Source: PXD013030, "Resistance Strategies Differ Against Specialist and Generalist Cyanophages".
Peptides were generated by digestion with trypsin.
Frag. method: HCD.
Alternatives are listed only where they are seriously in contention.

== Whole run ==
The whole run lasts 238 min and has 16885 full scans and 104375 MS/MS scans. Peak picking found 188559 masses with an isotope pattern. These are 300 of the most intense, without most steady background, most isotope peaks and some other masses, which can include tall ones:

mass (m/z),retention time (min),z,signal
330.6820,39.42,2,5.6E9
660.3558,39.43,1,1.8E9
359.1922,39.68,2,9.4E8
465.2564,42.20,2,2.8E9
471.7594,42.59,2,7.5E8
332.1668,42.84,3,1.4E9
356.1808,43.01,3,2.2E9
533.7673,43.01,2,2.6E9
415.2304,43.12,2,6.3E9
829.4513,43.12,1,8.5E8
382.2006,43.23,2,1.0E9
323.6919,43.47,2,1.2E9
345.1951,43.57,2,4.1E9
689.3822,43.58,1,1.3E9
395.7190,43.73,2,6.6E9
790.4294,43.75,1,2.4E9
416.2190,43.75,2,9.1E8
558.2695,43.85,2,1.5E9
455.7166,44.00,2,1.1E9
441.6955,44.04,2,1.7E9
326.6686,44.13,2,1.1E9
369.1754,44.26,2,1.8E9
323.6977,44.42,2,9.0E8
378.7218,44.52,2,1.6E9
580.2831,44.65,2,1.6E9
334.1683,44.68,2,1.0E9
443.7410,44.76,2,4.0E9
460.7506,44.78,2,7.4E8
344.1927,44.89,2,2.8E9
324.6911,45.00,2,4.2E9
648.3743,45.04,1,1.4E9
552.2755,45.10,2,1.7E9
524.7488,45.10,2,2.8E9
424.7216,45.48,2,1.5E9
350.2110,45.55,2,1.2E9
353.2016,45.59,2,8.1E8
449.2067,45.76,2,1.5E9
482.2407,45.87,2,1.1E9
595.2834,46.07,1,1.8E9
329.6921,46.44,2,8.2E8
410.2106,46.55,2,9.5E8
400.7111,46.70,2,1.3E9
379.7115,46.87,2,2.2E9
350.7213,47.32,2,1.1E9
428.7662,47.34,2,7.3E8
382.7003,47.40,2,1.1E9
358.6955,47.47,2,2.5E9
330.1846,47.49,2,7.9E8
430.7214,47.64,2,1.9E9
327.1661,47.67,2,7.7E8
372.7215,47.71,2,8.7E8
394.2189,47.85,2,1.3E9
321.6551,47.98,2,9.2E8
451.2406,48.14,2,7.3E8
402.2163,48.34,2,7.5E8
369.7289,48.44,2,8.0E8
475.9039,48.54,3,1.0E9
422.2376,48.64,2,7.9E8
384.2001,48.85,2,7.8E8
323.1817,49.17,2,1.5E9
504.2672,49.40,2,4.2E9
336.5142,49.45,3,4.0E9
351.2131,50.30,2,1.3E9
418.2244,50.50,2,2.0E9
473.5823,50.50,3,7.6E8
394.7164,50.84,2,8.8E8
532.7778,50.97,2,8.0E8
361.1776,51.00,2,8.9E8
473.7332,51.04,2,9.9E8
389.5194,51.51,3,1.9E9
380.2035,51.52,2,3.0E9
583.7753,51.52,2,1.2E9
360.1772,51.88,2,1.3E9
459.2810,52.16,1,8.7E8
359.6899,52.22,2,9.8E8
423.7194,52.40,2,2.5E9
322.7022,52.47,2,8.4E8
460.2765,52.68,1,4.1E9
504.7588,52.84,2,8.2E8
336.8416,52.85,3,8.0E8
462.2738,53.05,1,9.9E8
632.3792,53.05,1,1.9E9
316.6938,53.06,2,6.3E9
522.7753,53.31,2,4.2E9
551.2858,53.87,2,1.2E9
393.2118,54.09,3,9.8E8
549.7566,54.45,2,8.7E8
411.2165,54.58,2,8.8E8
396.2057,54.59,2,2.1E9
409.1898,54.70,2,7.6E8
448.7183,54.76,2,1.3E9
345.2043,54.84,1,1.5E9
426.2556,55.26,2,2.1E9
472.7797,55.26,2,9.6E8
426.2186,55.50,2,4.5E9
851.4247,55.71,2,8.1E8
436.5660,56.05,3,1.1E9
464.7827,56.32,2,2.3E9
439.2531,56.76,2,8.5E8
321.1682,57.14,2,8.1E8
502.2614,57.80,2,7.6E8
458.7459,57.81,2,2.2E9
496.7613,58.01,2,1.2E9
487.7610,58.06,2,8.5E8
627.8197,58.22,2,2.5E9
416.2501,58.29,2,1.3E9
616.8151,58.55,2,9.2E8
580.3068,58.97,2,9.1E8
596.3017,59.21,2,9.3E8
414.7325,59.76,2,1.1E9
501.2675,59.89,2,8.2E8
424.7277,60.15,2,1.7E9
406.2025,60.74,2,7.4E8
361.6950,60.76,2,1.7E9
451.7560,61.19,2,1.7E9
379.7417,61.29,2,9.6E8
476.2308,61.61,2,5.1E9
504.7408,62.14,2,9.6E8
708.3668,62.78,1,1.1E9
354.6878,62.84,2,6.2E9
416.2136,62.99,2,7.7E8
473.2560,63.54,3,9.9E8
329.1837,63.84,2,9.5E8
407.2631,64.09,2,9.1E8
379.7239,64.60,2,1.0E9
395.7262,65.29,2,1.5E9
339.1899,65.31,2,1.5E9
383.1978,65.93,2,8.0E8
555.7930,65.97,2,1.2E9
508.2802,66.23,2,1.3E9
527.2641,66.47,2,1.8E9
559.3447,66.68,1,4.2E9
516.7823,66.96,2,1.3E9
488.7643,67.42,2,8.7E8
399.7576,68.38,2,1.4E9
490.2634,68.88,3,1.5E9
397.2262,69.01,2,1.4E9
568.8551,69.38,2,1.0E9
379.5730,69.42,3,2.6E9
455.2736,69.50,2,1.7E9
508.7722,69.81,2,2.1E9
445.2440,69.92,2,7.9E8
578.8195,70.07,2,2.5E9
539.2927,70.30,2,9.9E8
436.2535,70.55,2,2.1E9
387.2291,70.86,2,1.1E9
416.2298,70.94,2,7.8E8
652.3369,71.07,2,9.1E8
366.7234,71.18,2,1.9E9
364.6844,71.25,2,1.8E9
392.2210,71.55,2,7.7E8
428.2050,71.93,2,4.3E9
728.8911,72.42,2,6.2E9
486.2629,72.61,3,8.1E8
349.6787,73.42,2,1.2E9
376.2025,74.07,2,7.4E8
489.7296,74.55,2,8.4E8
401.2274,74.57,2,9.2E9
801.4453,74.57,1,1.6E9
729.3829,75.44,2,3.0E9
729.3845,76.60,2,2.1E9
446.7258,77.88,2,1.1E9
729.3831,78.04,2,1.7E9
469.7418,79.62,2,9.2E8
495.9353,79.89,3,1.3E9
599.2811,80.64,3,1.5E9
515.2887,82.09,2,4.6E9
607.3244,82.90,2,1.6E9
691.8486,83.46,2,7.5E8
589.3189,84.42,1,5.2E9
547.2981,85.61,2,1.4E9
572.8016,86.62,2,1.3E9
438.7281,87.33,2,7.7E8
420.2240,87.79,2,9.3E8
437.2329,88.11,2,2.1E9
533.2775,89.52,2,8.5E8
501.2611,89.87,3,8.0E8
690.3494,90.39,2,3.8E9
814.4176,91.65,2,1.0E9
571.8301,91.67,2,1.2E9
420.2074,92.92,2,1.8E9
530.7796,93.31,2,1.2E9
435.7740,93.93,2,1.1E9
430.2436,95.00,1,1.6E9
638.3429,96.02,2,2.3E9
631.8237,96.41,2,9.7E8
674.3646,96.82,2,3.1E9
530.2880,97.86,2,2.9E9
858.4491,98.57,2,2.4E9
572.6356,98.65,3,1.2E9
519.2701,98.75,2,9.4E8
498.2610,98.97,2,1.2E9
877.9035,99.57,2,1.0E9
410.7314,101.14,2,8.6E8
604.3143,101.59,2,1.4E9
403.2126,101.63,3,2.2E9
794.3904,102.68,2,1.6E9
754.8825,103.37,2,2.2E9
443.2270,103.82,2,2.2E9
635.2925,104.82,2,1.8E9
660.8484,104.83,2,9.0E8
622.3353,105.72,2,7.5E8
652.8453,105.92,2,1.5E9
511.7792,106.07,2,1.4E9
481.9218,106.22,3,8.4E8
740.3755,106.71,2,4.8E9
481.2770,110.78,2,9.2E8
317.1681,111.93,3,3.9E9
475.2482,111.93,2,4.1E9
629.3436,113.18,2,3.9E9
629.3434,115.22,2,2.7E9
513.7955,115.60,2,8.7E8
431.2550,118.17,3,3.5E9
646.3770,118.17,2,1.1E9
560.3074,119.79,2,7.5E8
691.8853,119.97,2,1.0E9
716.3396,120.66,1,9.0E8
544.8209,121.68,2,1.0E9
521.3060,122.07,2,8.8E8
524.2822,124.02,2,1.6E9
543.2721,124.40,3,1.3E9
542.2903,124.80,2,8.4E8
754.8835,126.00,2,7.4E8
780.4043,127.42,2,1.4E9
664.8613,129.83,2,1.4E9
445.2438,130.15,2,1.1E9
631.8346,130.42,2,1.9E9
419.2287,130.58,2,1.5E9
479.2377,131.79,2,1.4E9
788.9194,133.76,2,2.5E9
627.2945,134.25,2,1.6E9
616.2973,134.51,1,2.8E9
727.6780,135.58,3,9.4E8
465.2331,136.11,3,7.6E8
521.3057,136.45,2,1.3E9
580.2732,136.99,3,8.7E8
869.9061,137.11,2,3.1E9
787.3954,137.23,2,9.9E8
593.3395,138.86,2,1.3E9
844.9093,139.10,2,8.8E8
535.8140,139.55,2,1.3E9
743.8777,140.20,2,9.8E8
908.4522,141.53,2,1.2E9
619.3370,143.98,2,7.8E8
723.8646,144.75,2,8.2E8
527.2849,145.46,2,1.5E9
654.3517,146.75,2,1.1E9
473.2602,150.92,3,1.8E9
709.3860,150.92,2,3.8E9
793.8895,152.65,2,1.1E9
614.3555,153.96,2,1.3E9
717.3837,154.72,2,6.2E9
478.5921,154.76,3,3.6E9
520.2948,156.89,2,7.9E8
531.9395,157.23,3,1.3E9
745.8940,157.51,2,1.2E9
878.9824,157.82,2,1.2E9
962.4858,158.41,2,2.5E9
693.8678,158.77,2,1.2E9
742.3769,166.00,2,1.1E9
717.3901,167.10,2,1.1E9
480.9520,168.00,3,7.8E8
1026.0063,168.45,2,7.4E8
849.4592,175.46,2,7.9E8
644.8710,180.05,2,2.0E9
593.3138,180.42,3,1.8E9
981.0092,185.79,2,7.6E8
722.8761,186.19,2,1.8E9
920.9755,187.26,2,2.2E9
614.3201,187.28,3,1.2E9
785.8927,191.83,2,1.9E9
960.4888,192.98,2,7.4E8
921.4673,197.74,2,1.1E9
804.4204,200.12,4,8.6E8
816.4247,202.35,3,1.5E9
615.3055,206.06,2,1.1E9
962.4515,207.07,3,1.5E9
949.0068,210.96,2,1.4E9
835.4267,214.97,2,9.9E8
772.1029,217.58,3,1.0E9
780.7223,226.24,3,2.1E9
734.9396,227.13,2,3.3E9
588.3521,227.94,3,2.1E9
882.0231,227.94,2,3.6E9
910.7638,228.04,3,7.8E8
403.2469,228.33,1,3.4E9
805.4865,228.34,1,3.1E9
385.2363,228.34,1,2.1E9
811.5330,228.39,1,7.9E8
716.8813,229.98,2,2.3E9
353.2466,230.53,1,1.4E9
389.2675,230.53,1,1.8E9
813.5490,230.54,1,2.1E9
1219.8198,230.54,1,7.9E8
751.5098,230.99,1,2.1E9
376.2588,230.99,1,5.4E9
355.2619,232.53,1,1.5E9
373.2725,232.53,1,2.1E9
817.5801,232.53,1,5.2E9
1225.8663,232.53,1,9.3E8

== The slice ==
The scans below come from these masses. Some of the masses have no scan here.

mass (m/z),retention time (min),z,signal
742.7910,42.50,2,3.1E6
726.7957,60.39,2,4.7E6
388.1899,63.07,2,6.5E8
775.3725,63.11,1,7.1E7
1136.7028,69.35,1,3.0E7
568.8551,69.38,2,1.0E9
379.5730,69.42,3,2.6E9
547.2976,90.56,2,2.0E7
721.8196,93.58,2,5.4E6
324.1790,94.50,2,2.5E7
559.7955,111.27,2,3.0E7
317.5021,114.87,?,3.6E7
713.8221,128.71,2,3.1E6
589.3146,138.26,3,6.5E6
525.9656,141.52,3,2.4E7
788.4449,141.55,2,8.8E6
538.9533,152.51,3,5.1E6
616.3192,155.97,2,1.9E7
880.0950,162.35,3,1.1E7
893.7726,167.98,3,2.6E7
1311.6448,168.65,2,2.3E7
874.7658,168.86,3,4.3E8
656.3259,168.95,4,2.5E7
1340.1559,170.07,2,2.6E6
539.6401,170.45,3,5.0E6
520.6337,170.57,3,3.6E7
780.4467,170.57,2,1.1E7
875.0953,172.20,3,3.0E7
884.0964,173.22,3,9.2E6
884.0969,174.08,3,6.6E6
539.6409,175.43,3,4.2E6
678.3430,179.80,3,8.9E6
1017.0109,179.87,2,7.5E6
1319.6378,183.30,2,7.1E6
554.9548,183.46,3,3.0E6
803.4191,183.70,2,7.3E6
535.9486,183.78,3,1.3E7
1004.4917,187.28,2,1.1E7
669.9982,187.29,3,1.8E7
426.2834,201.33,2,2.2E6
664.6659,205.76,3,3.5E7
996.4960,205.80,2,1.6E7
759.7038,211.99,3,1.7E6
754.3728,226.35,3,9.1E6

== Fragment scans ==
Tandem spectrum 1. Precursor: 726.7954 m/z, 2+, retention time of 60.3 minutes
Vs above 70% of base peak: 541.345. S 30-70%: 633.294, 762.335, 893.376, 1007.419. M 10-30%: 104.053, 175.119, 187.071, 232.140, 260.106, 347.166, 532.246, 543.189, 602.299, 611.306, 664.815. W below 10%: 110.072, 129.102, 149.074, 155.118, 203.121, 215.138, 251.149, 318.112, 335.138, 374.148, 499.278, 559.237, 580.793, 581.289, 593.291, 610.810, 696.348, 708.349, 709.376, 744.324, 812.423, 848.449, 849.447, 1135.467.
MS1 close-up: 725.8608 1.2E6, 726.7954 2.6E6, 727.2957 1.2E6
Fragment annotation:
175.12 y1
232.14 y2
347.17 y3
532.25 y5
633.29 y6
762.34 y7
893.38 y8
1007.42 y9
187.07 b2
318.11 b3
744.32 y7-H2O
559.24 y10-H2O++
543.19 b5-NH3
260.11 int. MQ
374.15 int. MQN
104.05 immonium M
Best hit: GEMQNMETGQDGR
Estimated confidence: high

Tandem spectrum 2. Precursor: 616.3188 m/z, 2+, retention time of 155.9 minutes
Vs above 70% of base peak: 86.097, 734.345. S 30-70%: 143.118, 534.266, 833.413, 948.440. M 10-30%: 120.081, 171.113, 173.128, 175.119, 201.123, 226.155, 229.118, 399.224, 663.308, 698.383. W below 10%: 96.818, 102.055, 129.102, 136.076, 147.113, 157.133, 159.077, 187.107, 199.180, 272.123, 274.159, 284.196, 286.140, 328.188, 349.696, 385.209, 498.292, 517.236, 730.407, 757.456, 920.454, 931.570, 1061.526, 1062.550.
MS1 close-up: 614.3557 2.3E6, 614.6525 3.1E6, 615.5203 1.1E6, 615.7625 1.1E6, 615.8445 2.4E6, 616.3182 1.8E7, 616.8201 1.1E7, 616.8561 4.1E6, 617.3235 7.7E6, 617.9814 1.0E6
Fragment annotation:
175.12 y1
534.27 y4
663.31 y5
734.35 y6
833.41 y7
948.44 y8
1061.53 y9
171.11 b2
284.20 b3
399.22 b4
498.29 b5
517.24 y4-NH3
143.12 a2
201.12 int. ID-CO
229.12 int. ID
286.14 int. DVA
328.19 int. IDV
86.10 immonium L/I
102.06 immonium E
120.08 immonium F
Best hit: GLIDVAEPFDR
Estimated confidence: high

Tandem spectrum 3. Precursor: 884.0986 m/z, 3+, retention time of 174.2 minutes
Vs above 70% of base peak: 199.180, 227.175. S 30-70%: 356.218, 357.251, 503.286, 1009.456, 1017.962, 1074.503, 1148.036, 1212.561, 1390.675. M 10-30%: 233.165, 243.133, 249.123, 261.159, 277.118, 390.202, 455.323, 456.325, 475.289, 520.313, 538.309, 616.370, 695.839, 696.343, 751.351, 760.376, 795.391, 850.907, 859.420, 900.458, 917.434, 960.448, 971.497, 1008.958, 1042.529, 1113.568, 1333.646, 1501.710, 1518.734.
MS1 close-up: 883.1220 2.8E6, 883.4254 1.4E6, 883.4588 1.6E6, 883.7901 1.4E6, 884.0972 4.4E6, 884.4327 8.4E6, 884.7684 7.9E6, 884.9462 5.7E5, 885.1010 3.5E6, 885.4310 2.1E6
Fragment annotation:
357.25 y3
520.31 y4
900.46 y7
971.50 y8
1042.53 y9
1113.57 y10
1333.65 y12
1390.68 y13
695.84 y13++
1518.73 y14
795.39 y15++
859.42 y16++
960.45 y18++
1017.96 y19++
1074.50 y20++
1148.04 y21++
1212.56 y22++
227.18 b2
356.22 b3
503.29 b4
616.37 b5
1501.71 y14-NH3
751.35 y14-NH3++
850.91 y16-NH3++
1008.96 y19-H2O++
1009.46 y19-NH3++
199.18 a2
475.29 a4
233.17 int. FL-CO
243.13 int. LE
249.12 int. EF-CO
261.16 int. FL
277.12 int. EF
390.20 int. LEF
696.34 y13++ M+1
Best hit: LLEFLS[Formyl]SDQAQGGYAAANHEYPLK
Estimated confidence: fairly high
Lower-ranked matches: LLEFLSS[Formyl]DQAQGGYAAANHEYPLK (very low)
Positional isomers that this scan does not fully resolve.

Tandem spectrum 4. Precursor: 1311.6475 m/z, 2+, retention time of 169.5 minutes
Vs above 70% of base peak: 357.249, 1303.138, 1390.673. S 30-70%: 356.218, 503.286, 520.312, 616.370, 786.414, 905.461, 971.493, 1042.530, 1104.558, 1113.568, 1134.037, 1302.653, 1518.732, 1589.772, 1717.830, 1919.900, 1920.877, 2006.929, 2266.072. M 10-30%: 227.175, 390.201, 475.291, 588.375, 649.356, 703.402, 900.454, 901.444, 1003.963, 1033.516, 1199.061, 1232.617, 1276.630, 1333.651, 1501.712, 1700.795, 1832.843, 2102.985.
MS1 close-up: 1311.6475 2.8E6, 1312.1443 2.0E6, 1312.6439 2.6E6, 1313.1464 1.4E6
Against scan 3, this peptide measures about 27.99 Da lighter. The peaks in common include that scan's y4, y7, y8, y9, y10, y12, y13 and y14. Moved by the same mass, divided by the ion's charge: scan 3's y19++ to 1003.96, y21++ to 1134.04.
Fragment annotation:
357.25 y3
520.31 y4
649.36 y5
786.41 y6
900.45 y7
971.49 y8
1042.53 y9
1113.57 y10
1276.63 y11
1333.65 y12
1390.67 y13
1518.73 y14
1589.77 y15
1717.83 y16
1832.84 y17
1919.90 y18
2006.93 y19
1003.96 y19++
1134.04 y21++
227.18 b2
356.22 b3
503.29 b4
616.37 b5
703.40 b6
905.46 b8
1033.52 b9
1104.56 b10
1232.62 b11
2102.99 b20
1501.71 y14-NH3
1700.80 y16-NH3
475.29 a4
588.38 a5
1303.14 parent-NH3++
390.20 int. LEF
Best hit: LLEFLSSDQAQGGYAAANHEYPLK
Estimated confidence: high

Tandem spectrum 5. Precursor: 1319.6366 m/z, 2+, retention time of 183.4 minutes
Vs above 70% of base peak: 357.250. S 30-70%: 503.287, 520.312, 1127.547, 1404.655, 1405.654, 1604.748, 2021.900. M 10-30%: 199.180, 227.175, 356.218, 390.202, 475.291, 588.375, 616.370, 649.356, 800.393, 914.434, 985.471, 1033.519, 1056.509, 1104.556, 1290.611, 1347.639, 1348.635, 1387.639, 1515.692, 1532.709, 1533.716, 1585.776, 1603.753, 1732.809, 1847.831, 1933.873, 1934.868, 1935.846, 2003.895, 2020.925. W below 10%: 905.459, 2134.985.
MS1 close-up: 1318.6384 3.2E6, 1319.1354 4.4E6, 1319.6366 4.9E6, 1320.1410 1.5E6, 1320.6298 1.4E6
Fragment annotation:
357.25 y3
520.31 y4
649.36 y5
227.18 b2
356.22 b3
503.29 b4
616.37 b5
905.46 b8
1033.52 b9
1104.56 b10
199.18 a2
475.29 a4
588.38 a5
390.20 int. LEF
Best hit: LLEFLSSDQAQGGYAAANH[Oxidation]EYPLK
Estimated confidence: very low

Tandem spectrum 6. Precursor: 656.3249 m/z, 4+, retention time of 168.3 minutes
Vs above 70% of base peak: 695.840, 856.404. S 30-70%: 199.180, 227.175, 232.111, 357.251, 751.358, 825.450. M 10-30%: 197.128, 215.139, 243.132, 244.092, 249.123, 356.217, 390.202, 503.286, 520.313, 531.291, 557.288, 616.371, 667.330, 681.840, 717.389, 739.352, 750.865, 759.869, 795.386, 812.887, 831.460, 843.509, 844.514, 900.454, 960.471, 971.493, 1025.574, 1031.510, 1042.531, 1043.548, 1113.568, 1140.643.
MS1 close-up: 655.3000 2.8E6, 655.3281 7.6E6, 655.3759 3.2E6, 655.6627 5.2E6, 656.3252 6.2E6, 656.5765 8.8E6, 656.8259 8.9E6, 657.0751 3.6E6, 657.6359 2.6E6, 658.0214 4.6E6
The same neutral mass as scan 4, in a different charge state. Recurring here: scan 4's b4, b5, y3, y4, y7, y8, y9 and y10.
Fragment annotation:
357.25 y3
520.31 y4
900.45 y7
971.49 y8
1042.53 y9
1113.57 y10
557.29 y10++
667.33 y12++
695.84 y13++
759.87 y14++
795.39 y15++
227.18 b2
356.22 b3
503.29 b4
616.37 b5
750.87 y14-H2O++
751.36 y14-NH3++
199.18 a2
215.14 int. LE-CO
243.13 int. LE
244.09 int. DQ
390.20 int. LEF
Best hit: LLEFLSSDQAQGGYAAANHEYPLK
Estimated confidence: high

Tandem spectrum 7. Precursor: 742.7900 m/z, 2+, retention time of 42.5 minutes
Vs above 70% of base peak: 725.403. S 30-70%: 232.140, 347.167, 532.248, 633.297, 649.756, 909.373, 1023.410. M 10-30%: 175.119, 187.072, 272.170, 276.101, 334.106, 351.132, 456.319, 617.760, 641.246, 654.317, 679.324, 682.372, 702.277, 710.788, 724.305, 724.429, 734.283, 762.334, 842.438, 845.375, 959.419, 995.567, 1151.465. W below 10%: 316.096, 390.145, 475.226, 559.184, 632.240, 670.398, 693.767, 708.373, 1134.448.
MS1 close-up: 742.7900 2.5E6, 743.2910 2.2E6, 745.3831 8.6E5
Against scan 1, the neutral mass is about 31.99 Da heavier. Shared peaks include that scan's b2, y1, y2, y3, y5, y6 and y7.
Fragment annotation:
175.12 y1
232.14 y2
347.17 y3
475.23 y4
532.25 y5
633.30 y6
762.33 y7
909.37 y8
1023.41 y9
1151.47 y10
649.76 y11++
187.07 b2
334.11 b3
845.38 y8-CH4SO
959.42 y9-CH4SO
1134.45 y10-NH3
617.76 y11-CH4SO++
641.25 y11-NH3++
316.10 b3-H2O
559.18 b5-NH3
710.79 parent-CH4SO++
734.28 parent-NH3++
276.10 int. M[Oxidation]Q
390.15 int. M[Oxidation]QN
Best hit: GEM[Oxidation]QNM[Oxidation]ETGQDGR
Estimated confidence: high

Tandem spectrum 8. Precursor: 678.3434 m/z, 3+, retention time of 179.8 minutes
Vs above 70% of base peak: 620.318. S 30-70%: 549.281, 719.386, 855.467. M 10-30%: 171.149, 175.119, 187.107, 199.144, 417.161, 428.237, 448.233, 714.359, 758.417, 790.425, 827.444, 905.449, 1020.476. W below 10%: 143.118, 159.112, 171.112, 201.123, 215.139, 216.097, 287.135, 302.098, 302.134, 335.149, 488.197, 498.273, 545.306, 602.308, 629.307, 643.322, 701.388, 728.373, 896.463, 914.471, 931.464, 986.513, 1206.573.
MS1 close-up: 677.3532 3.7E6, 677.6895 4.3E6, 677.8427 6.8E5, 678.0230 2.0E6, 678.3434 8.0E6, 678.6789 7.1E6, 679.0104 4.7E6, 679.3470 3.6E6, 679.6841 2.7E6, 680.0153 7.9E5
Fragment annotation:
175.12 y1
335.15 y2
448.23 y3
549.28 y4
620.32 y5
719.39 y6
790.43 y7
905.45 y8
1020.48 y9
1206.57 y11
199.14 b2
643.32 b6
714.36 b7
827.44 b8
914.47 b9
602.31 y5-H2O
896.46 b9-H2O
171.15 a2
143.12 int. AV-CO
159.11 int. SV-CO
171.11 int. AV
187.11 int. SV
201.12 int. IS
215.14 int. TL
302.10 int. DDA
302.13 int. SVD
417.16 int. SVDD
Best hit: VVMGQQAISVDDAVATLC[Carbamidomethyl]R
Estimated confidence: high
Apparently also in the isolation window: SQAIFGAAQGLMPGGVSSPVR, charge 3, m/z 677.35; its peaks: b2 216.10, b3 287.14, y5 545.31, y8 758.42, y9 855.47, b10 931.46, y10 986.51

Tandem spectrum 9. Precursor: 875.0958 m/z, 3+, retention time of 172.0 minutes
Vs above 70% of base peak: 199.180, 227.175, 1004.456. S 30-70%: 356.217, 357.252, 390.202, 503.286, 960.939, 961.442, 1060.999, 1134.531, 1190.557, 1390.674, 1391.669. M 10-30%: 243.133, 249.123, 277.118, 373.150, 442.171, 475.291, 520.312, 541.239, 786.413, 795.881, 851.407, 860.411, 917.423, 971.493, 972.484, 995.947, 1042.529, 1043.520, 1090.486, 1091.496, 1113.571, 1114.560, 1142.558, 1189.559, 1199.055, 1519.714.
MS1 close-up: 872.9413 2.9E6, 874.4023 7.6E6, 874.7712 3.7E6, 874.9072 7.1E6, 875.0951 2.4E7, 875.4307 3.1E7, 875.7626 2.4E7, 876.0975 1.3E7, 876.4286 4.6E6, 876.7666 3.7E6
Relative to scan 4, this peptide measures about 0.99 Da heavier. Shared peaks include scan 4's b4, y3, y4, y6, y8, y9, y10 and y13. Moved by the same mass, divided by the ion's charge: that scan's y14 to 1519.71, y19++ to 1004.46, y21++ to 1134.53.
Fragment annotation:
357.25 y3
520.31 y4
786.41 y6
971.49 y8
1042.53 y9
1113.57 y10
1390.67 y13
1519.71 y14
795.88 y15++
917.42 y17++
960.94 y18++
1004.46 y19++
1061.00 y20++
1134.53 y21++
1199.06 y22++
227.18 b2
356.22 b3
503.29 b4
995.95 y19-NH3++
199.18 a2
475.29 a4
243.13 int. LE
249.12 int. EF-CO
277.12 int. EF
390.20 int. LEF
961.44 y18++ M+1
1391.67 y13 M+1
Best hit: LLEFLSSDQAQ[Deamidated]GGYAAANHEYPLK
Estimated confidence: medium
Lower-ranked matches: LLEFLSSDQAQGGYAAAN[Deamidated]HEYPLK (very low)
Positional isomers that this scan does not fully resolve.

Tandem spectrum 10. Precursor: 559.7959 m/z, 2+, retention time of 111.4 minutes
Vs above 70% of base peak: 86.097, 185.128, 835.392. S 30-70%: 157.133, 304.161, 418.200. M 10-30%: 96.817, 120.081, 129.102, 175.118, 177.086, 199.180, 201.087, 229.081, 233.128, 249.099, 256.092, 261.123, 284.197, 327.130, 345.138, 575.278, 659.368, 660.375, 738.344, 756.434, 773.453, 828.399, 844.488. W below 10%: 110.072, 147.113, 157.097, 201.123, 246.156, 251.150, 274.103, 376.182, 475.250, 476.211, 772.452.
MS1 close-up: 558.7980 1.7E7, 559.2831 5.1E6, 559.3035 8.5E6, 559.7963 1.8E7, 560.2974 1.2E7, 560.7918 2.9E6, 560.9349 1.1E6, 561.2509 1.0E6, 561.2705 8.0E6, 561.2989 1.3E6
Fragment annotation:
175.12 y1
304.16 y2
476.21 y4
575.28 y5
738.34 y6
835.39 y7
418.20 y7++
185.13 b2
284.20 b3
157.13 a2
129.10 int. VG-CO
157.10 int. VG
233.13 int. PY-CO
261.12 int. PY
86.10 immonium L/I
Best hit: ALVPYVGDER
Estimated confidence: high

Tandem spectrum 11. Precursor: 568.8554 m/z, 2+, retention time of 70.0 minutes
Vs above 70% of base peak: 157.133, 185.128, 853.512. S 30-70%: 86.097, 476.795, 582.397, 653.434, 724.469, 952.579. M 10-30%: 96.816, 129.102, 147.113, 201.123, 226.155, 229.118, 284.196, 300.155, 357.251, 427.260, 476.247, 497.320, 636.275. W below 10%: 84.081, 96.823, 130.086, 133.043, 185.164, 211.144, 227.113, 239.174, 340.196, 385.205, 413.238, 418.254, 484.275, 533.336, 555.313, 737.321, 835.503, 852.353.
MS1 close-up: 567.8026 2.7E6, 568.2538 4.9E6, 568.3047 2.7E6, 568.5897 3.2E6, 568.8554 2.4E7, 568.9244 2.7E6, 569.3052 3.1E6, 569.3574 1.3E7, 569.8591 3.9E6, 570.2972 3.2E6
Fragment annotation:
147.11 y1
357.25 y3
582.40 y5
653.43 y6
724.47 y7
853.51 y8
427.26 y8++
952.58 y9
476.80 y9++
533.34 y10++
185.13 b2
284.20 b3
413.24 b4
484.28 b5
555.31 b6
129.10 y1-H2O
130.09 y1-NH3
835.50 y8-H2O
418.25 y8-H2O++
157.13 a2
201.12 int. VE-CO
226.16 int. PK
229.12 int. VE
300.16 int. VEA
84.08 immonium K-NH3
86.10 immonium L/I
Best hit: ALVEAAPKPIK
Estimated confidence: high
Apparently also in the isolation window: IPHLETC[Carbamidomethyl]DTC[Carbamidomethyl]GGSGAK, charge 3, m/z 568.25; its peaks: b2 211.14, y6 476.25, y7 636.28, y8 737.32, y9 852.35

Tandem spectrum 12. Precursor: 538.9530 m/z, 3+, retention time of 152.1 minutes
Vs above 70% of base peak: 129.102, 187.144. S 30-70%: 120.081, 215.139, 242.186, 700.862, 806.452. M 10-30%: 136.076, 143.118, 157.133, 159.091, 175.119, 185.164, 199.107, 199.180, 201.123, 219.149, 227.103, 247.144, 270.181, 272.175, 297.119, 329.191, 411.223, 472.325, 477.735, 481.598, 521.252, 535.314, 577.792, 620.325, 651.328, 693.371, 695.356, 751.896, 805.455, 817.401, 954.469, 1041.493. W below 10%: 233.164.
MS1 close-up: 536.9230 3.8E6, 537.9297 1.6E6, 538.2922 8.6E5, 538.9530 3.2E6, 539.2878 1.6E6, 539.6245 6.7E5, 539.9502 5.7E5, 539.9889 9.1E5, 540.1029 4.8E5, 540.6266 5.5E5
Fragment annotation:
175.12 y1
817.40 y7
954.47 y8
477.74 y8++
1041.49 y9
521.25 y9++
577.79 y10++
651.33 y11++
700.86 y12++
215.14 b2
187.14 a2
201.12 int. IS
219.15 int. VF-CO
247.14 int. VF
120.08 immonium F
Best hit: TIVFISHDLDEAVR
Estimated confidence: high

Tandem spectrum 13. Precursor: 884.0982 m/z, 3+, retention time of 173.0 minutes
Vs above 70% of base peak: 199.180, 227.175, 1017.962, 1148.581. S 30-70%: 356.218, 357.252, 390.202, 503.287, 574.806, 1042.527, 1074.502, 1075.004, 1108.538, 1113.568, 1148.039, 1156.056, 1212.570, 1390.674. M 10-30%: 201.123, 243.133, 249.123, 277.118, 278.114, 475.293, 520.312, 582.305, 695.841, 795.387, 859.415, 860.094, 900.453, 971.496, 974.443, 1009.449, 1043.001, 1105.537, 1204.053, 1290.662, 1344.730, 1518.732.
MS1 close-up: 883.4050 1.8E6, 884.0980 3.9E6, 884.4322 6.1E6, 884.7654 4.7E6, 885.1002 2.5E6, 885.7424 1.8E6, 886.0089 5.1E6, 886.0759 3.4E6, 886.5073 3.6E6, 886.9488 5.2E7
Same precursor as scan 3. A modification may sit on another residue here, which would move the fragments between the two sites. The peaks in common include that scan's y13, y13++, y14, y15++, y16++, y19++, y20++ and y21++.
Fragment annotation:
357.25 y3
520.31 y4
900.45 y7
971.50 y8
1042.53 y9
1113.57 y10
1390.67 y13
695.84 y13++
1518.73 y14
795.39 y15++
859.42 y16++
974.44 y18++
1017.96 y19++
1074.50 y20++
1148.04 y21++
227.18 b2
356.22 b3
503.29 b4
1009.45 y19-NH3++
1204.05 y22-NH3++
199.18 a2
475.29 a4
201.12 int. LS
243.13 int. LE
249.12 int. EF-CO
277.12 int. EF
278.11 int. GGY
390.20 int. LEF
1075.00 y20++ M+1
Best hit: LLEFLSS[Formyl]DQAQGGYAAANHEYPLK
Estimated confidence: fairly high

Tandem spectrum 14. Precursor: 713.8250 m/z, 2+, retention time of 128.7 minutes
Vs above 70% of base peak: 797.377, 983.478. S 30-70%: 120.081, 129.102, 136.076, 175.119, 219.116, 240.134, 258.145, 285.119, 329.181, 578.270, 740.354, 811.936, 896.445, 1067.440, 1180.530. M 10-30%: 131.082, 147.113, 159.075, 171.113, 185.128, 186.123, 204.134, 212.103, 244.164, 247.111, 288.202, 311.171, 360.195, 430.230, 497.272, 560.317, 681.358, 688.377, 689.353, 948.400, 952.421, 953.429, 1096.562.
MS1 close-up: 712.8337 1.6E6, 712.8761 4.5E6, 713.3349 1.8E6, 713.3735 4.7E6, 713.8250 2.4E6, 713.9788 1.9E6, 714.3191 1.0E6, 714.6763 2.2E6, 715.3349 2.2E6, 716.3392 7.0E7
Fragment annotation:
175.12 y1
952.42 y8
1067.44 y9
1180.53 y10
247.11 b2
360.20 b3
219.12 a2
953.43 y8 M+1
Best hit: M[Oxidation]VLDEDTMMAVR
Estimated confidence: fairly high

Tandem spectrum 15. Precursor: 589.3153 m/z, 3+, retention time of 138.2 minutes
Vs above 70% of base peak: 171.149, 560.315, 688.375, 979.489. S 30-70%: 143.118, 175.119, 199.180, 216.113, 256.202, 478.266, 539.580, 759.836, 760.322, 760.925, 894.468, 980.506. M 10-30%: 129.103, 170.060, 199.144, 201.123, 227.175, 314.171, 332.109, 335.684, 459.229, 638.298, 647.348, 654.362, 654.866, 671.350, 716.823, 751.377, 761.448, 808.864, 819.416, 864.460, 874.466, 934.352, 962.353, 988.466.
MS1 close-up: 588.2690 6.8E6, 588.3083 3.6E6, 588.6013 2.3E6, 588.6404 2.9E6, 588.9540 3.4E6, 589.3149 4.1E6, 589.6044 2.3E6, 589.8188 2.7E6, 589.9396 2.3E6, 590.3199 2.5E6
Fragment annotation: none
Best hit: unknown

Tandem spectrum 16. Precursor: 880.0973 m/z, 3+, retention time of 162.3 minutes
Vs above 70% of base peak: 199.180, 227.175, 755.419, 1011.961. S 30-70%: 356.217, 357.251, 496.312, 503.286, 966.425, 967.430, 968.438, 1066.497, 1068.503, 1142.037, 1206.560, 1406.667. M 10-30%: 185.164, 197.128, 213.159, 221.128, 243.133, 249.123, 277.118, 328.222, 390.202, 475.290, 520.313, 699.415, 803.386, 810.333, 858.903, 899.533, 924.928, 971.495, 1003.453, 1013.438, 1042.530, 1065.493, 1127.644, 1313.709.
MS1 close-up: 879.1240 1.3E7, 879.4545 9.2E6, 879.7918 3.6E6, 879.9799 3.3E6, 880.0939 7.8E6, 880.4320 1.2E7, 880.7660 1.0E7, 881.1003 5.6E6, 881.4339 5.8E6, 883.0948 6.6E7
Fragment annotation: none
Best hit: no confident match

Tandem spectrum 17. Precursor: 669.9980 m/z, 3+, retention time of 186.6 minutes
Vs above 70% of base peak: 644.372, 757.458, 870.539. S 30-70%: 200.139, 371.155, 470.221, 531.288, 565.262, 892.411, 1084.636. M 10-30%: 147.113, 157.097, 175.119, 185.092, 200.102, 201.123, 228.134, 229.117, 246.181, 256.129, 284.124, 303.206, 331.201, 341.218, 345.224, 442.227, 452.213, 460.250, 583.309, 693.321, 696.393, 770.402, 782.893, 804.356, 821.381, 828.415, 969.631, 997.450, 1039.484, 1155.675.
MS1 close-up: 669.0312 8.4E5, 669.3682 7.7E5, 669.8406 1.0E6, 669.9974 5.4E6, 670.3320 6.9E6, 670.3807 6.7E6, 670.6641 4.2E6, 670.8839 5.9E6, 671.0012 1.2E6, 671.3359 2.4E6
Fragment annotation:
147.11 y1
246.18 y2
565.26 y5
693.32 y6
821.38 y7
892.41 y8
1039.48 y9
228.13 b2
341.22 b3
770.40 b7
804.36 y7-NH3
828.42 y8-CH4SO
200.14 a2
Best hit: NLLEQTAAQFAQQGM[Oxidation]DVK
Estimated confidence: high

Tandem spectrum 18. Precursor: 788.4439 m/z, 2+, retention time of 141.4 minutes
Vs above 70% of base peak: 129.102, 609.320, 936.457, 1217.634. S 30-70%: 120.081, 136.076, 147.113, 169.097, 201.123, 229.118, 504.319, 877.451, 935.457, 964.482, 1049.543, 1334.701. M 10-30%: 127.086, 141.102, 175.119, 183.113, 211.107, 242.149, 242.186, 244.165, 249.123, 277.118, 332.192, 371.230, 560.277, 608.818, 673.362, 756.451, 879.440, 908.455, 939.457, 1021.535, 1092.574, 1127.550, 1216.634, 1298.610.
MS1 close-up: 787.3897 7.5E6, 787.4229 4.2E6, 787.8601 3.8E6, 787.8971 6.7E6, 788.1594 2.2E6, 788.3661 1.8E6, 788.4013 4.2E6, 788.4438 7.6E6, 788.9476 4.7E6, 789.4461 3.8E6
Fragment annotation:
147.11 y1
504.32 y4
908.46 y7
1021.54 y8
1092.57 y9
1334.70 y11
242.19 b2
371.23 b3
129.10 y1-H2O
120.08 immonium F
Best hit: LKELALM[Oxidation]EQPFIK
Estimated confidence: high

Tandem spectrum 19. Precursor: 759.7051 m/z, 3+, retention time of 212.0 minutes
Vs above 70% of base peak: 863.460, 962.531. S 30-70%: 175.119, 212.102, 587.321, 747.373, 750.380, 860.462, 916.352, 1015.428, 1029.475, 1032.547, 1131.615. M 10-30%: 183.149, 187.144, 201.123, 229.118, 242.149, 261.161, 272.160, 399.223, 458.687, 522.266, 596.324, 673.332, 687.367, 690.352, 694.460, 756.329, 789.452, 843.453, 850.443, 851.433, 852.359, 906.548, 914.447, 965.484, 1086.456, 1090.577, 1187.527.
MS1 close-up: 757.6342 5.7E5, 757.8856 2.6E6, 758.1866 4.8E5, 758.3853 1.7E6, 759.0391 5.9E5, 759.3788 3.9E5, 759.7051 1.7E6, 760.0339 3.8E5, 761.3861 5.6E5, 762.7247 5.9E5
Fragment annotation:
756.33 y6
916.35 y7
458.69 y7++
1015.43 y8
1086.46 y9
1187.53 y10
522.27 b5
750.38 b7
863.46 b8
962.53 b9
1090.58 b10
596.32 b11++
587.32 b11-H2O++
201.12 int. ID-CO
229.12 int. ID
272.16 int. TAV
Best hit: N[Deamidated]GVHIIDLVQTAVC[Carbamidomethyl]M[Oxidation]NNAYK
Estimated confidence: fairly high

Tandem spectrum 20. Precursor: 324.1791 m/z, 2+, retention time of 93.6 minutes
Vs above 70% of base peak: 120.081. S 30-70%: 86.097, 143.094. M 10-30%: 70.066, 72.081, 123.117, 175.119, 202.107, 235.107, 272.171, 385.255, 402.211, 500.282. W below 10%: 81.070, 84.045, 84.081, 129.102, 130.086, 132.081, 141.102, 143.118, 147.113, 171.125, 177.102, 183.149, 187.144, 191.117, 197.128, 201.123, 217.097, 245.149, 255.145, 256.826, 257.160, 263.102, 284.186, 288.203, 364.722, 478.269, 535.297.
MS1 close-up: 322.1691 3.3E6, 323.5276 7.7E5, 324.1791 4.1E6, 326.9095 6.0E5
Fragment annotation: none
Best hit: no reliable match

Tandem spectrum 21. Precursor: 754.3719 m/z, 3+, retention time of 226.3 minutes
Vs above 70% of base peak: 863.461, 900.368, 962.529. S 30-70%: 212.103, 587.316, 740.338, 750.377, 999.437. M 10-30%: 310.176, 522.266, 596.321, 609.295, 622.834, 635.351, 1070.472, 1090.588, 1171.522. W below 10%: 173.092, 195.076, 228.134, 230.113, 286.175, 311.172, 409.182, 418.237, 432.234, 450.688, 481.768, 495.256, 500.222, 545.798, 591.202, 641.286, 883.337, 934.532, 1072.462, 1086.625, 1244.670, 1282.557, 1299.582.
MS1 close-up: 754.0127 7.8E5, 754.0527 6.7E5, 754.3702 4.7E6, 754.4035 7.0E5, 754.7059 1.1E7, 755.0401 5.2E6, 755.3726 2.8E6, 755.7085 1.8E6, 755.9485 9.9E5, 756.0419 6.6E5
Against scan 19, this peptide measures about 16.00 Da lighter. Shared peaks include scan 19's b5, b7, b8, b9, b10 and b11++. Moved by the same mass, divided by the ion's charge: that scan's y6 to 740.34, y7 to 900.37, y7++ to 450.69, y8 to 999.44, y9 to 1070.47.
Fragment annotation:
310.18 y2
495.26 y4
609.30 y5
740.34 y6
900.37 y7
450.69 y7++
999.44 y8
500.22 y8++
1070.47 y9
1171.52 y10
1299.58 y11
409.18 b4
522.27 b5
635.35 b6
750.38 b7
863.46 b8
432.23 b8++
962.53 b9
481.77 b9++
1090.59 b10
545.80 b10++
596.32 b11++
883.34 y7-NH3
1282.56 y11-NH3
641.29 y11-H2O++
587.32 b11-H2O++
1244.67 b12-H2O
622.83 b12-H2O++
934.53 a9
173.09 int. TA
212.10 int. QT-H2O
228.13 int. VQ
230.11 int. QT
Best hit: N[Deamidated]GVHIIDLVQTAVC[Carbamidomethyl]MNNAYK
Estimated confidence: fairly high

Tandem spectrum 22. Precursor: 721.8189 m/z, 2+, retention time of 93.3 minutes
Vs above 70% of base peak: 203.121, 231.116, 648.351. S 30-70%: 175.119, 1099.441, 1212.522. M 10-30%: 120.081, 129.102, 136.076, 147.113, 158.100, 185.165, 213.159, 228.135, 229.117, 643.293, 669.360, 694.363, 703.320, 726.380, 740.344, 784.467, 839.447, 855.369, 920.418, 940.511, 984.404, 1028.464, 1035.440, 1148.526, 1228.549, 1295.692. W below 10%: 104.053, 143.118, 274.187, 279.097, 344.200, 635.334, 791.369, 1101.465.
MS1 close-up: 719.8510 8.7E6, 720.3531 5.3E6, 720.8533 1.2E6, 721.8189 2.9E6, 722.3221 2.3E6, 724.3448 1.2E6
Fragment annotation:
175.12 y1
274.19 y2
740.34 y6
855.37 y7
984.40 y8
1099.44 y9
1212.52 y10
231.12 b2
344.20 b3
791.37 y7-CH4SO
920.42 y8-CH4SO
1035.44 y9-CH4SO
1148.53 y10-CH4SO
203.12 a2
104.05 immonium M
Best hit: MVLDEDTM[Oxidation]M[Oxidation]AVR
Estimated confidence: high

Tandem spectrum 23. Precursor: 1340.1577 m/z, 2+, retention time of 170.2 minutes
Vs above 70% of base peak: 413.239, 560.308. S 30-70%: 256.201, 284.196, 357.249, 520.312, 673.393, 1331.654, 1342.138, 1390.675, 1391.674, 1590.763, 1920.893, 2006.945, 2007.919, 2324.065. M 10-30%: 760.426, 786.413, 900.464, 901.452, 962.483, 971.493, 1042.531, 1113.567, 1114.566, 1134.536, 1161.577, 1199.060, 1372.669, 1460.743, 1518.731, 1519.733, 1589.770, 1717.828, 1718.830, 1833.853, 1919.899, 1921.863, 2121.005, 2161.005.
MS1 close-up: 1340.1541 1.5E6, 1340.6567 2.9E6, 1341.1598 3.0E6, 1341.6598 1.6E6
Against scan 4, this peptide measures about 57.02 Da heavier. The peaks in common include scan 4's y8, y9, y10, y13, y14, y15, y16 and y18. Shifted by that mass: scan 4's b2 to 284.20, b3 to 413.24, b4 to 560.31, b5 to 673.39, b6 to 760.43.
Fragment annotation:
357.25 y3
520.31 y4
786.41 y6
900.46 y7
971.49 y8
1042.53 y9
1113.57 y10
1390.68 y13
1518.73 y14
1589.77 y15
1717.83 y16
1919.90 y18
284.20 b2
413.24 b3
560.31 b4
673.39 b5
760.43 b6
962.48 b8
1161.58 b10
1372.67 y13-H2O
256.20 a2
1331.65 parent-NH3++
1114.57 y10 M+1
1391.67 y13 M+1
1519.73 y14 M+1
1590.76 y15 M+1
1718.83 y16 M+1
1920.89 y18 M+1
Best hit: [Carbamidomethyl]-LLEFLSSDQAQGGYAAANHEYPLK
Estimated confidence: medium

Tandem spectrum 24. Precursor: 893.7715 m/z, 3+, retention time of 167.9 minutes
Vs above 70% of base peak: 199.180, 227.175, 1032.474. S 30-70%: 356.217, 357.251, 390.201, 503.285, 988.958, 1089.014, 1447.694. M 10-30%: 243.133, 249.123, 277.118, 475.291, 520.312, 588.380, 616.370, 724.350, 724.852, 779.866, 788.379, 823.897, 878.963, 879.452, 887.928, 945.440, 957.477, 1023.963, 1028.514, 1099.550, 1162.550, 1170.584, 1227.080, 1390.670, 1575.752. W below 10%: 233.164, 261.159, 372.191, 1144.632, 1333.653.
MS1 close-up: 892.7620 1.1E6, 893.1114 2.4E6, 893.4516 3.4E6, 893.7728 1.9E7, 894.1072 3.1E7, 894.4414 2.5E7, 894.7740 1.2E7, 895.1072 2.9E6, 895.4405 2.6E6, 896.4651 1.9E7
Compared with scan 4, this peptide measures about 57.01 Da heavier. Recurring here: scan 4's b2, b3, b4, b5, y3 and y4. Shifted by that mass: that scan's y7 to 957.48, y8 to 1028.51, y9 to 1099.55, y10 to 1170.58, y11 to 1333.65.
Fragment annotation:
357.25 y3
520.31 y4
957.48 y7
1028.51 y8
1099.55 y9
1170.58 y10
1333.65 y11
1390.67 y12
1447.69 y13
724.35 y13++
1575.75 y14
788.38 y14++
823.90 y15++
887.93 y16++
945.44 y17++
988.96 y18++
1032.47 y19++
1089.01 y20++
1162.55 y21++
1227.08 y22++
227.18 b2
356.22 b3
503.29 b4
616.37 b5
779.87 y14-NH3++
1023.96 y19-NH3++
199.18 a2
475.29 a4
233.16 int. FL-CO
243.13 int. LE
249.12 int. EF-CO
261.16 int. FL
277.12 int. EF
372.19 int. LEF-H2O
390.20 int. LEF
724.85 y13++ M+1
Best hit: LLEFLSSDQAQGGYAAANH[Carbamidomethyl]EYPLK
Estimated confidence: low
Lower-ranked matches: LLEFLSSDQAQGGYAAANHE[Carbamidomethyl]YPLK (very low)
Positional isomers that this scan does not fully resolve.

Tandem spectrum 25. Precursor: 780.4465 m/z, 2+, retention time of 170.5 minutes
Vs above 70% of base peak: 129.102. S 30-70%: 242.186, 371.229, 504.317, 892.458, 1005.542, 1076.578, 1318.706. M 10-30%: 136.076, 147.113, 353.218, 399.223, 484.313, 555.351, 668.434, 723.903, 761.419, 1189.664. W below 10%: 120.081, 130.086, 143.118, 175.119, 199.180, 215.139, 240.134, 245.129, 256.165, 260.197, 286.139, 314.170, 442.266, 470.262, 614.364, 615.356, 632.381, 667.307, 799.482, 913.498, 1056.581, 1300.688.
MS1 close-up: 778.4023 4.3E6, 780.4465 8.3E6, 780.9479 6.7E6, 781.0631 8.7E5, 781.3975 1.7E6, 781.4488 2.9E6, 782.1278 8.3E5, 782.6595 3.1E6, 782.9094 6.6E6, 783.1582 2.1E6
Relative to scan 18, the neutral mass is about 15.99 Da lighter. Recurring here: that scan's b2, b3, y1 and y4. Shifted by that mass: scan 18's y7 to 892.46, y8 to 1005.54, y9 to 1076.58, y11 to 1318.71.
Fragment annotation:
147.11 y1
260.20 y2
504.32 y4
632.38 y5
761.42 y6
892.46 y7
1005.54 y8
1076.58 y9
1189.66 y10
1318.71 y11
723.90 y12++
242.19 b2
371.23 b3
484.31 b4
555.35 b5
668.43 b6
799.48 b7
1056.58 b9
1300.69 b11
129.10 y1-H2O
130.09 y1-NH3
353.22 b3-H2O
245.13 int. LM
314.17 int. ELA
442.27 int. KELA
120.08 immonium F
Best hit: LKELALMEQPFIK
Estimated confidence: high

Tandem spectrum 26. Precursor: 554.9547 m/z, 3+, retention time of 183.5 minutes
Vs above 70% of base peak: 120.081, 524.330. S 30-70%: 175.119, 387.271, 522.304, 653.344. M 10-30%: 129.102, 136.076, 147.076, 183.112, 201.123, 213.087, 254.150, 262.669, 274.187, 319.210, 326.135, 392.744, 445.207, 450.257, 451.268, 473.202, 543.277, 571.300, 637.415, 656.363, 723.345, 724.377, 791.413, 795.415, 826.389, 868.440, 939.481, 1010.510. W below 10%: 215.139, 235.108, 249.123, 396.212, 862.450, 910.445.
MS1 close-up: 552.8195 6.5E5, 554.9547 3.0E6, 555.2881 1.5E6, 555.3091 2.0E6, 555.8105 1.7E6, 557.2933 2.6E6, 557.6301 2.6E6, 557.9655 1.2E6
Fragment annotation:
175.12 y1
451.27 y3
522.30 y4
653.34 y5
724.38 y6
795.42 y7
910.45 y8
543.28 b4
656.36 b5
868.44 b7
939.48 b8
1010.51 b9
136.08 immonium Y
Best hit: KLE[Carbamidomethyl]DLPDAAMAYLR
Estimated confidence: very low
Lower-ranked matches: KLED[Carbamidomethyl]LPDAAMAYLR (very low); K[Carbamidomethyl]LEDLPDAAMAYLR (very low)
Positional isomers that this scan does not fully resolve.

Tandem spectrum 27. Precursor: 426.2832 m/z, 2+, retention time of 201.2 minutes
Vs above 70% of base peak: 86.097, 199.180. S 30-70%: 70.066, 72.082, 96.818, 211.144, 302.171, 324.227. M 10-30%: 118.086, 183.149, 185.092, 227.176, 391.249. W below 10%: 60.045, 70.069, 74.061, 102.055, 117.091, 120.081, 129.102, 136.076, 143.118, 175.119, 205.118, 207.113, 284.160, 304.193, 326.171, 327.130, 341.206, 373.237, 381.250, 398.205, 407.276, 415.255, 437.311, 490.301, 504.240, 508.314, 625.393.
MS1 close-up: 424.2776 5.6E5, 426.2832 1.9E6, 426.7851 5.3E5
Fragment annotation:
118.09 y1
205.12 y2
302.17 y3
415.26 y4
625.39 y6
227.18 b2
324.23 b3
437.31 b4
284.16 y3-H2O
199.18 a2
183.15 int. IP-CO
185.09 int. PS
211.14 int. IP
508.31 int. PLLPS
60.05 immonium S
70.07 immonium P
72.08 immonium V
86.10 immonium L/I
Best hit: LIPLLPSV
Estimated confidence: high

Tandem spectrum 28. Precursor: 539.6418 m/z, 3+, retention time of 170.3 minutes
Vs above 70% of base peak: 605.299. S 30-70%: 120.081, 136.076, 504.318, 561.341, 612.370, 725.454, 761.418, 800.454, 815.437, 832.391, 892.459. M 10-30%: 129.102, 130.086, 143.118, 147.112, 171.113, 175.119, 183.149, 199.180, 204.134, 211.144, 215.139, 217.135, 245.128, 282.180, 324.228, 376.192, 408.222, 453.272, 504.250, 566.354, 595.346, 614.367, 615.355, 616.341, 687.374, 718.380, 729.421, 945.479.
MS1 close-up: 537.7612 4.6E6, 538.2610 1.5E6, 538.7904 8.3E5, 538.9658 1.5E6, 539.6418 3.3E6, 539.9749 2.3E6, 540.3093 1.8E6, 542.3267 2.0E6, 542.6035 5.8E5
Against scan 25, this peptide measures about 57.03 Da heavier. The peaks in common include that scan's y1, y4, y6 and y7. Shifted by that mass: scan 25's b5 to 612.37, b6 to 725.45.
Fragment annotation:
147.11 y1
204.13 y3++
504.32 y4
761.42 y6
892.46 y7
171.11 b1
612.37 b5
725.45 b6
129.10 y1-H2O
130.09 y1-NH3
615.36 y5-NH3
282.18 b2-NH3
143.12 a1
120.08 immonium F
Best hit: [Carbamidomethyl]-LKELALMEQPFIK
Estimated confidence: low
Lower-ranked matches: LK[Carbamidomethyl]ELALMEQPFIK (very low)
Positional isomers that this scan does not fully resolve.

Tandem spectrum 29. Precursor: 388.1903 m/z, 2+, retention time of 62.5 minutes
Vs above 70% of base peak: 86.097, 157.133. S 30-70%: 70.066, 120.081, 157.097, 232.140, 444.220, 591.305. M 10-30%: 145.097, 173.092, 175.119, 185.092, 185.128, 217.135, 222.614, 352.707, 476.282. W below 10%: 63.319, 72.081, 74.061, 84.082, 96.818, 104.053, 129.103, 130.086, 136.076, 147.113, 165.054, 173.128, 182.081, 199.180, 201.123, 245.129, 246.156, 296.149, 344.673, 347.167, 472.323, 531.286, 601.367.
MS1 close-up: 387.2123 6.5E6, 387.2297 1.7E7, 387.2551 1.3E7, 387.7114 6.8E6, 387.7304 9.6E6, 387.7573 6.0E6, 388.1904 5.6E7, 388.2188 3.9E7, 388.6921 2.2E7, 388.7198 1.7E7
Fragment annotation:
175.12 y1
232.14 y2
347.17 y3
444.22 y4
222.61 y4++
296.15 y5++
344.67 y6++
185.09 b2
157.10 a2
217.14 int. PF-CO
245.13 int. PF
70.07 immonium P
120.08 immonium F
Best hit: SPFPDGR
Estimated confidence: high

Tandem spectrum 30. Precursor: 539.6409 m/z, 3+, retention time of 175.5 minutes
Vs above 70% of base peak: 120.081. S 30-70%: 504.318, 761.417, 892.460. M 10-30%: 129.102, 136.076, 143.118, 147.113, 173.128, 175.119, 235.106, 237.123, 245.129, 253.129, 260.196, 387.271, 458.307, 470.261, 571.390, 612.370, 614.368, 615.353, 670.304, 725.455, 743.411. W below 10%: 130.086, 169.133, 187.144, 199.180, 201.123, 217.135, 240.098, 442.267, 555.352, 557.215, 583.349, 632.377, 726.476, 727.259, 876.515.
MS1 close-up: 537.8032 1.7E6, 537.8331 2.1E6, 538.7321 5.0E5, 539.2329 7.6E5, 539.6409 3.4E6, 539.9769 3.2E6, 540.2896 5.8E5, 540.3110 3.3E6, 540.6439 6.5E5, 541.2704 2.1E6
Fragment annotation:
147.11 y1
260.20 y2
504.32 y4
632.38 y5
761.42 y6
892.46 y7
612.37 b5
725.46 b6
129.10 y1-H2O
130.09 y1-NH3
615.35 y5-NH3
743.41 y6-H2O
143.12 a1
217.14 int. PF-CO
245.13 int. PF
442.27 int. KELA
120.08 immonium F
Best hit: [Carbamidomethyl]-LKELALMEQPFIK
Estimated confidence: low
Lower-ranked matches: LK[Carbamidomethyl]ELALMEQPFIK (very low); LKE[Carbamidomethyl]LALMEQPFIK (very low)
Positional isomers that this scan does not fully resolve.

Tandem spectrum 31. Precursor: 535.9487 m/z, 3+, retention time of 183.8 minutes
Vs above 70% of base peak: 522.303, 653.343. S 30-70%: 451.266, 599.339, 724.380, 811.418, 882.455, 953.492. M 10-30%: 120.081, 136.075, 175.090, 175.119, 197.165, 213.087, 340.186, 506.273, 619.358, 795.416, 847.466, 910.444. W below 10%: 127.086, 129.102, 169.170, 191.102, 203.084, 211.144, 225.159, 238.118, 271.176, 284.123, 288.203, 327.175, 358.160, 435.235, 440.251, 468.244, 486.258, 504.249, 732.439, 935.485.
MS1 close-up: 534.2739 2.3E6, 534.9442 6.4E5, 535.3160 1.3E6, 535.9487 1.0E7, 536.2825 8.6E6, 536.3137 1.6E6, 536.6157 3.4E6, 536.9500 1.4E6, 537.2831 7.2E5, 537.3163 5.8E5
Fragment annotation:
175.12 y1
288.20 y2
451.27 y3
522.30 y4
653.34 y5
327.18 y5++
724.38 y6
795.42 y7
910.44 y8
504.25 y9++
486.26 b4
599.34 b5
811.42 b7
882.46 b8
953.49 b9
271.18 y2-NH3
225.16 b2-NH3
468.24 b4-H2O
340.19 b6-NH3++
935.49 b9-H2O
175.09 int. AM-CO
203.08 int. AM
211.14 int. LP
213.09 int. PD
284.12 int. PDA
358.16 int. LED
136.08 immonium Y
Best hit: KLEDLPDAAMAYLR
Estimated confidence: high

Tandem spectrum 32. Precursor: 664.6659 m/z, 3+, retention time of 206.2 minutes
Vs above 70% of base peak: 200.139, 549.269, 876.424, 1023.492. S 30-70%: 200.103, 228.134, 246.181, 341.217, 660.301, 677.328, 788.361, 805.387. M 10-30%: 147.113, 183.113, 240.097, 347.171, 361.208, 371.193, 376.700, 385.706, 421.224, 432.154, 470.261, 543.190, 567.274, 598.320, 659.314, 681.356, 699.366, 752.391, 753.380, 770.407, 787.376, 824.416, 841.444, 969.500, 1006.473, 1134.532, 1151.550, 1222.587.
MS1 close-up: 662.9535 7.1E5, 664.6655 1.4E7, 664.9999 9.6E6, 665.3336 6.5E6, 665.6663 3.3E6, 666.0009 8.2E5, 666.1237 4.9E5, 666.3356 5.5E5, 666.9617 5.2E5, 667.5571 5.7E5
Relative to scan 17, the neutral mass is about 16.00 Da lighter. Recurring here: that scan's b2, b3, b7, y1 and y2. Moved by the same mass: scan 17's y5 to 549.27, y6 to 677.33, y7 to 805.39, y8 to 876.42, y9 to 1023.49.
Fragment annotation:
147.11 y1
246.18 y2
361.21 y3
549.27 y5
677.33 y6
805.39 y7
876.42 y8
1023.49 y9
1151.55 y10
1222.59 y11
228.13 b2
341.22 b3
470.26 b4
598.32 b5
699.37 b6
770.41 b7
841.44 b8
969.50 b9
659.31 y6-H2O
660.30 y6-NH3
787.38 y7-H2O
788.36 y7-NH3
1006.47 y9-NH3
1134.53 y10-NH3
567.27 y10-H2O++
681.36 b6-H2O
752.39 b7-H2O
753.38 b7-NH3
824.42 b8-NH3
200.14 a2
200.10 int. AQ
347.17 int. AQF
371.19 int. LEQ
432.15 int. QGMD
Best hit: NLLEQTAAQFAQQGMDVK
Estimated confidence: high

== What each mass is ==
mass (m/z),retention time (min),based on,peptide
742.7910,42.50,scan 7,GEM[Oxidation]QNM[Oxidation]ETGQDGR
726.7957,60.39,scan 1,GEMQNMETGQDGR
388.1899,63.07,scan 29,SPFPDGR
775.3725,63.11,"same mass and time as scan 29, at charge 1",SPFPDGR
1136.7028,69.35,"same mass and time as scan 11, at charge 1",ALVEAAPKPIK
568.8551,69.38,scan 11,ALVEAAPKPIK
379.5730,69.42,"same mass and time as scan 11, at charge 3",ALVEAAPKPIK
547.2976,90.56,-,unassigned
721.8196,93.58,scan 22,MVLDEDTM[Oxidation]M[Oxidation]AVR
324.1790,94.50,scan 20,unassigned
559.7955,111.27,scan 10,ALVPYVGDER
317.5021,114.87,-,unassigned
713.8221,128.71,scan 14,M[Oxidation]VLDEDTMMAVR
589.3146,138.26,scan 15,unassigned
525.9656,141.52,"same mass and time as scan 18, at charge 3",LKELALM[Oxidation]EQPFIK
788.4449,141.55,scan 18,LKELALM[Oxidation]EQPFIK
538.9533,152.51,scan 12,TIVFISHDLDEAVR
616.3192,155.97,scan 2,GLIDVAEPFDR
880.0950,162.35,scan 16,unassigned
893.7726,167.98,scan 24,LLEFLSSDQAQGGYAAANH[Carbamidomethyl]EYPLK (uncertain)
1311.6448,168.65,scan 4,LLEFLSSDQAQGGYAAANHEYPLK
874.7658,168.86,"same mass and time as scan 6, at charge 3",LLEFLSSDQAQGGYAAANHEYPLK
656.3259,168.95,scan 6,LLEFLSSDQAQGGYAAANHEYPLK
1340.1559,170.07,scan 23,[Carbamidomethyl]-LLEFLSSDQAQGGYAAANHEYPLK (uncertain)
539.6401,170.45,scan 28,[Carbamidomethyl]-LKELALMEQPFIK (uncertain)
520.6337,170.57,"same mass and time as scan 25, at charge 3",LKELALMEQPFIK
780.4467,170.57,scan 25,LKELALMEQPFIK
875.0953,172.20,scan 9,LLEFLSSDQAQ[Deamidated]GGYAAANHEYPLK (site uncertain)
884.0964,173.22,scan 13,LLEFLSS[Formyl]DQAQGGYAAANHEYPLK
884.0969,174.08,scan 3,LLEFLS[Formyl]SDQAQGGYAAANHEYPLK (site uncertain)
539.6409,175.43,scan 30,[Carbamidomethyl]-LKELALMEQPFIK (only a guess)
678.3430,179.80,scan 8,VVMGQQAISVDDAVATLC[Carbamidomethyl]R
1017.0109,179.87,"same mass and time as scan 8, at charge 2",VVMGQQAISVDDAVATLC[Carbamidomethyl]R
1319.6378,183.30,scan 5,LLEFLSSDQAQGGYAAANH[Oxidation]EYPLK (only a guess)
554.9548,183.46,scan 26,KLE[Carbamidomethyl]DLPDAAMAYLR (only a guess)
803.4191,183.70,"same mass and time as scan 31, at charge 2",KLEDLPDAAMAYLR
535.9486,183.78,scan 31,KLEDLPDAAMAYLR
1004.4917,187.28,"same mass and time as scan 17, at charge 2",NLLEQTAAQFAQQGM[Oxidation]DVK
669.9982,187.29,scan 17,NLLEQTAAQFAQQGM[Oxidation]DVK
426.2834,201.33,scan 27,LIPLLPSV
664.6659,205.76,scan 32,NLLEQTAAQFAQQGMDVK
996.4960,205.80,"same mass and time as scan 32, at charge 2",NLLEQTAAQFAQQGMDVK
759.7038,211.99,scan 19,N[Deamidated]GVHIIDLVQTAVC[Carbamidomethyl]M[Oxidation]NNAYK
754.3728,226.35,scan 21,N[Deamidated]GVHIIDLVQTAVC[Carbamidomethyl]MNNAYK